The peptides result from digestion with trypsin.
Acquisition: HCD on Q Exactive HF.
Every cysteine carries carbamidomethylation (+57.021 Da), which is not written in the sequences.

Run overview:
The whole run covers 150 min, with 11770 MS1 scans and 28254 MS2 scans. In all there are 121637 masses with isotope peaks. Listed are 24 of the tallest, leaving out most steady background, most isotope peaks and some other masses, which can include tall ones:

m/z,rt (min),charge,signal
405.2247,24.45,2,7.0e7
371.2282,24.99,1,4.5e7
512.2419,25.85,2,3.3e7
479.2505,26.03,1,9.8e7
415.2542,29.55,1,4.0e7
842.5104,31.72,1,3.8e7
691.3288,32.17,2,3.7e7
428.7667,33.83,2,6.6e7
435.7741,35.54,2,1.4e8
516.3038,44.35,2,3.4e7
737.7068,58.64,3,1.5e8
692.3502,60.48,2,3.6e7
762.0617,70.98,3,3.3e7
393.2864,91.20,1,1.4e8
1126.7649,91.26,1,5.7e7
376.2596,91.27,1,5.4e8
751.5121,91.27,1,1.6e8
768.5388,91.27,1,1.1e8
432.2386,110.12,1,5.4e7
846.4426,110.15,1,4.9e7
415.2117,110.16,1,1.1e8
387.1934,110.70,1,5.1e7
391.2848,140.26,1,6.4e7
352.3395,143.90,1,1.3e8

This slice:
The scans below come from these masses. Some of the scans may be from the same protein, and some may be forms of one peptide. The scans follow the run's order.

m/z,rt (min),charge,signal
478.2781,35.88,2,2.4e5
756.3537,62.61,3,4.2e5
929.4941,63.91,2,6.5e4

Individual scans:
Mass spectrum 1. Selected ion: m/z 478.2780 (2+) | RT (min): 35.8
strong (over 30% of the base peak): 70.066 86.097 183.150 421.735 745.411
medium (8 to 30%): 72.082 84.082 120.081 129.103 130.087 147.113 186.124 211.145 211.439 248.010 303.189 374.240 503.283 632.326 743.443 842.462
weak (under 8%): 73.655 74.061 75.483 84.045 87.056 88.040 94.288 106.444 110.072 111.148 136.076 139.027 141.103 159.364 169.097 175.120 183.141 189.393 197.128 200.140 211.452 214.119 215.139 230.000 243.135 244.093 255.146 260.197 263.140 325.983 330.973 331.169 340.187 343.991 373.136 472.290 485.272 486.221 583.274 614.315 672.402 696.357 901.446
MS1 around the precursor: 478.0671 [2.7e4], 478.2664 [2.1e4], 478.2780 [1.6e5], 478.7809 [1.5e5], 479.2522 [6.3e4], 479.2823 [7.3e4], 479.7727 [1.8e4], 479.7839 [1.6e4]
Possible identities:
1. LEPS[Formyl]QLLK [0.45]
2. IPEDILQK [0.45]
Assignments, assuming the first: [(70.066, "P immonium"), (84.045, "E-H2O immonium"), (84.082, "K-NH3 immonium"), (86.097, "L/I immonium"), (129.103, "y1-H2O"), (130.087, "y1-NH3"), (147.113, "y1"), (215.139, "a2"), (243.135, "b2"), (244.093, "int(S[Formyl]Q)"), (260.197, "y2"), (340.187, "b3"), (421.735, "y7++"), (583.274, "b5"), (696.357, "b6"), (842.462, "y7")]

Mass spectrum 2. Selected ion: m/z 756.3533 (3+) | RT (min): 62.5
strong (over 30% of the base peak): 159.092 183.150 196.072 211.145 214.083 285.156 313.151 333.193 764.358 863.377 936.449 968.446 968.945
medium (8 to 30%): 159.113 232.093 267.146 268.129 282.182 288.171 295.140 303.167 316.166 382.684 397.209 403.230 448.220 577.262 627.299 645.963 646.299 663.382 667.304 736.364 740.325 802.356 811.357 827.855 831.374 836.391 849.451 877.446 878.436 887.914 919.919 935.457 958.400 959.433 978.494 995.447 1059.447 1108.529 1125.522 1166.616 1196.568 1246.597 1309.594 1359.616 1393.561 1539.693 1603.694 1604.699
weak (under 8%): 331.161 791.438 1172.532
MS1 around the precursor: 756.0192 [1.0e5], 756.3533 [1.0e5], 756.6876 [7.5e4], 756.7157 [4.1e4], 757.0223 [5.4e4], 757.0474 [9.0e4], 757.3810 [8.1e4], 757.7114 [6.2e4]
Possible identities: none found

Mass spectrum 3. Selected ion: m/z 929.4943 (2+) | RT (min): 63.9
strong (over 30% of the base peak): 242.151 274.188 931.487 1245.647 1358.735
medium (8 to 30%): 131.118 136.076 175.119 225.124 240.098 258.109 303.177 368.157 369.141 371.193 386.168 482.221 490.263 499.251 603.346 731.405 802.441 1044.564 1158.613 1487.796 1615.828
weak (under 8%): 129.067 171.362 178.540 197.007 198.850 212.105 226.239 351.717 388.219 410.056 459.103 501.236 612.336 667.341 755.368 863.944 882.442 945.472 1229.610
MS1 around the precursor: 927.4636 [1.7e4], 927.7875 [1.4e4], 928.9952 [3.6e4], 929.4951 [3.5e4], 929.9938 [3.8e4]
Possible identities:
1. QLEEIKRN[Deamidated]ASGDELVR [0.30]
Assignments: [(175.119, "y1"), (225.124, "b2-NH3"), (242.151, "b2"), (274.188, "y2"), (371.193, "b3"), (482.221, "b4-H2O"), (1245.647, "y11"), (1358.735, "y12"), (1487.796, "y13")]

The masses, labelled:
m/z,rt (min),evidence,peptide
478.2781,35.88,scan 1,LEPS[Formyl]QLLK (only a guess)
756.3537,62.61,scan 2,not assigned
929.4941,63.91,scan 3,QLEEIKRN[Deamidated]ASGDELVR (only a guess)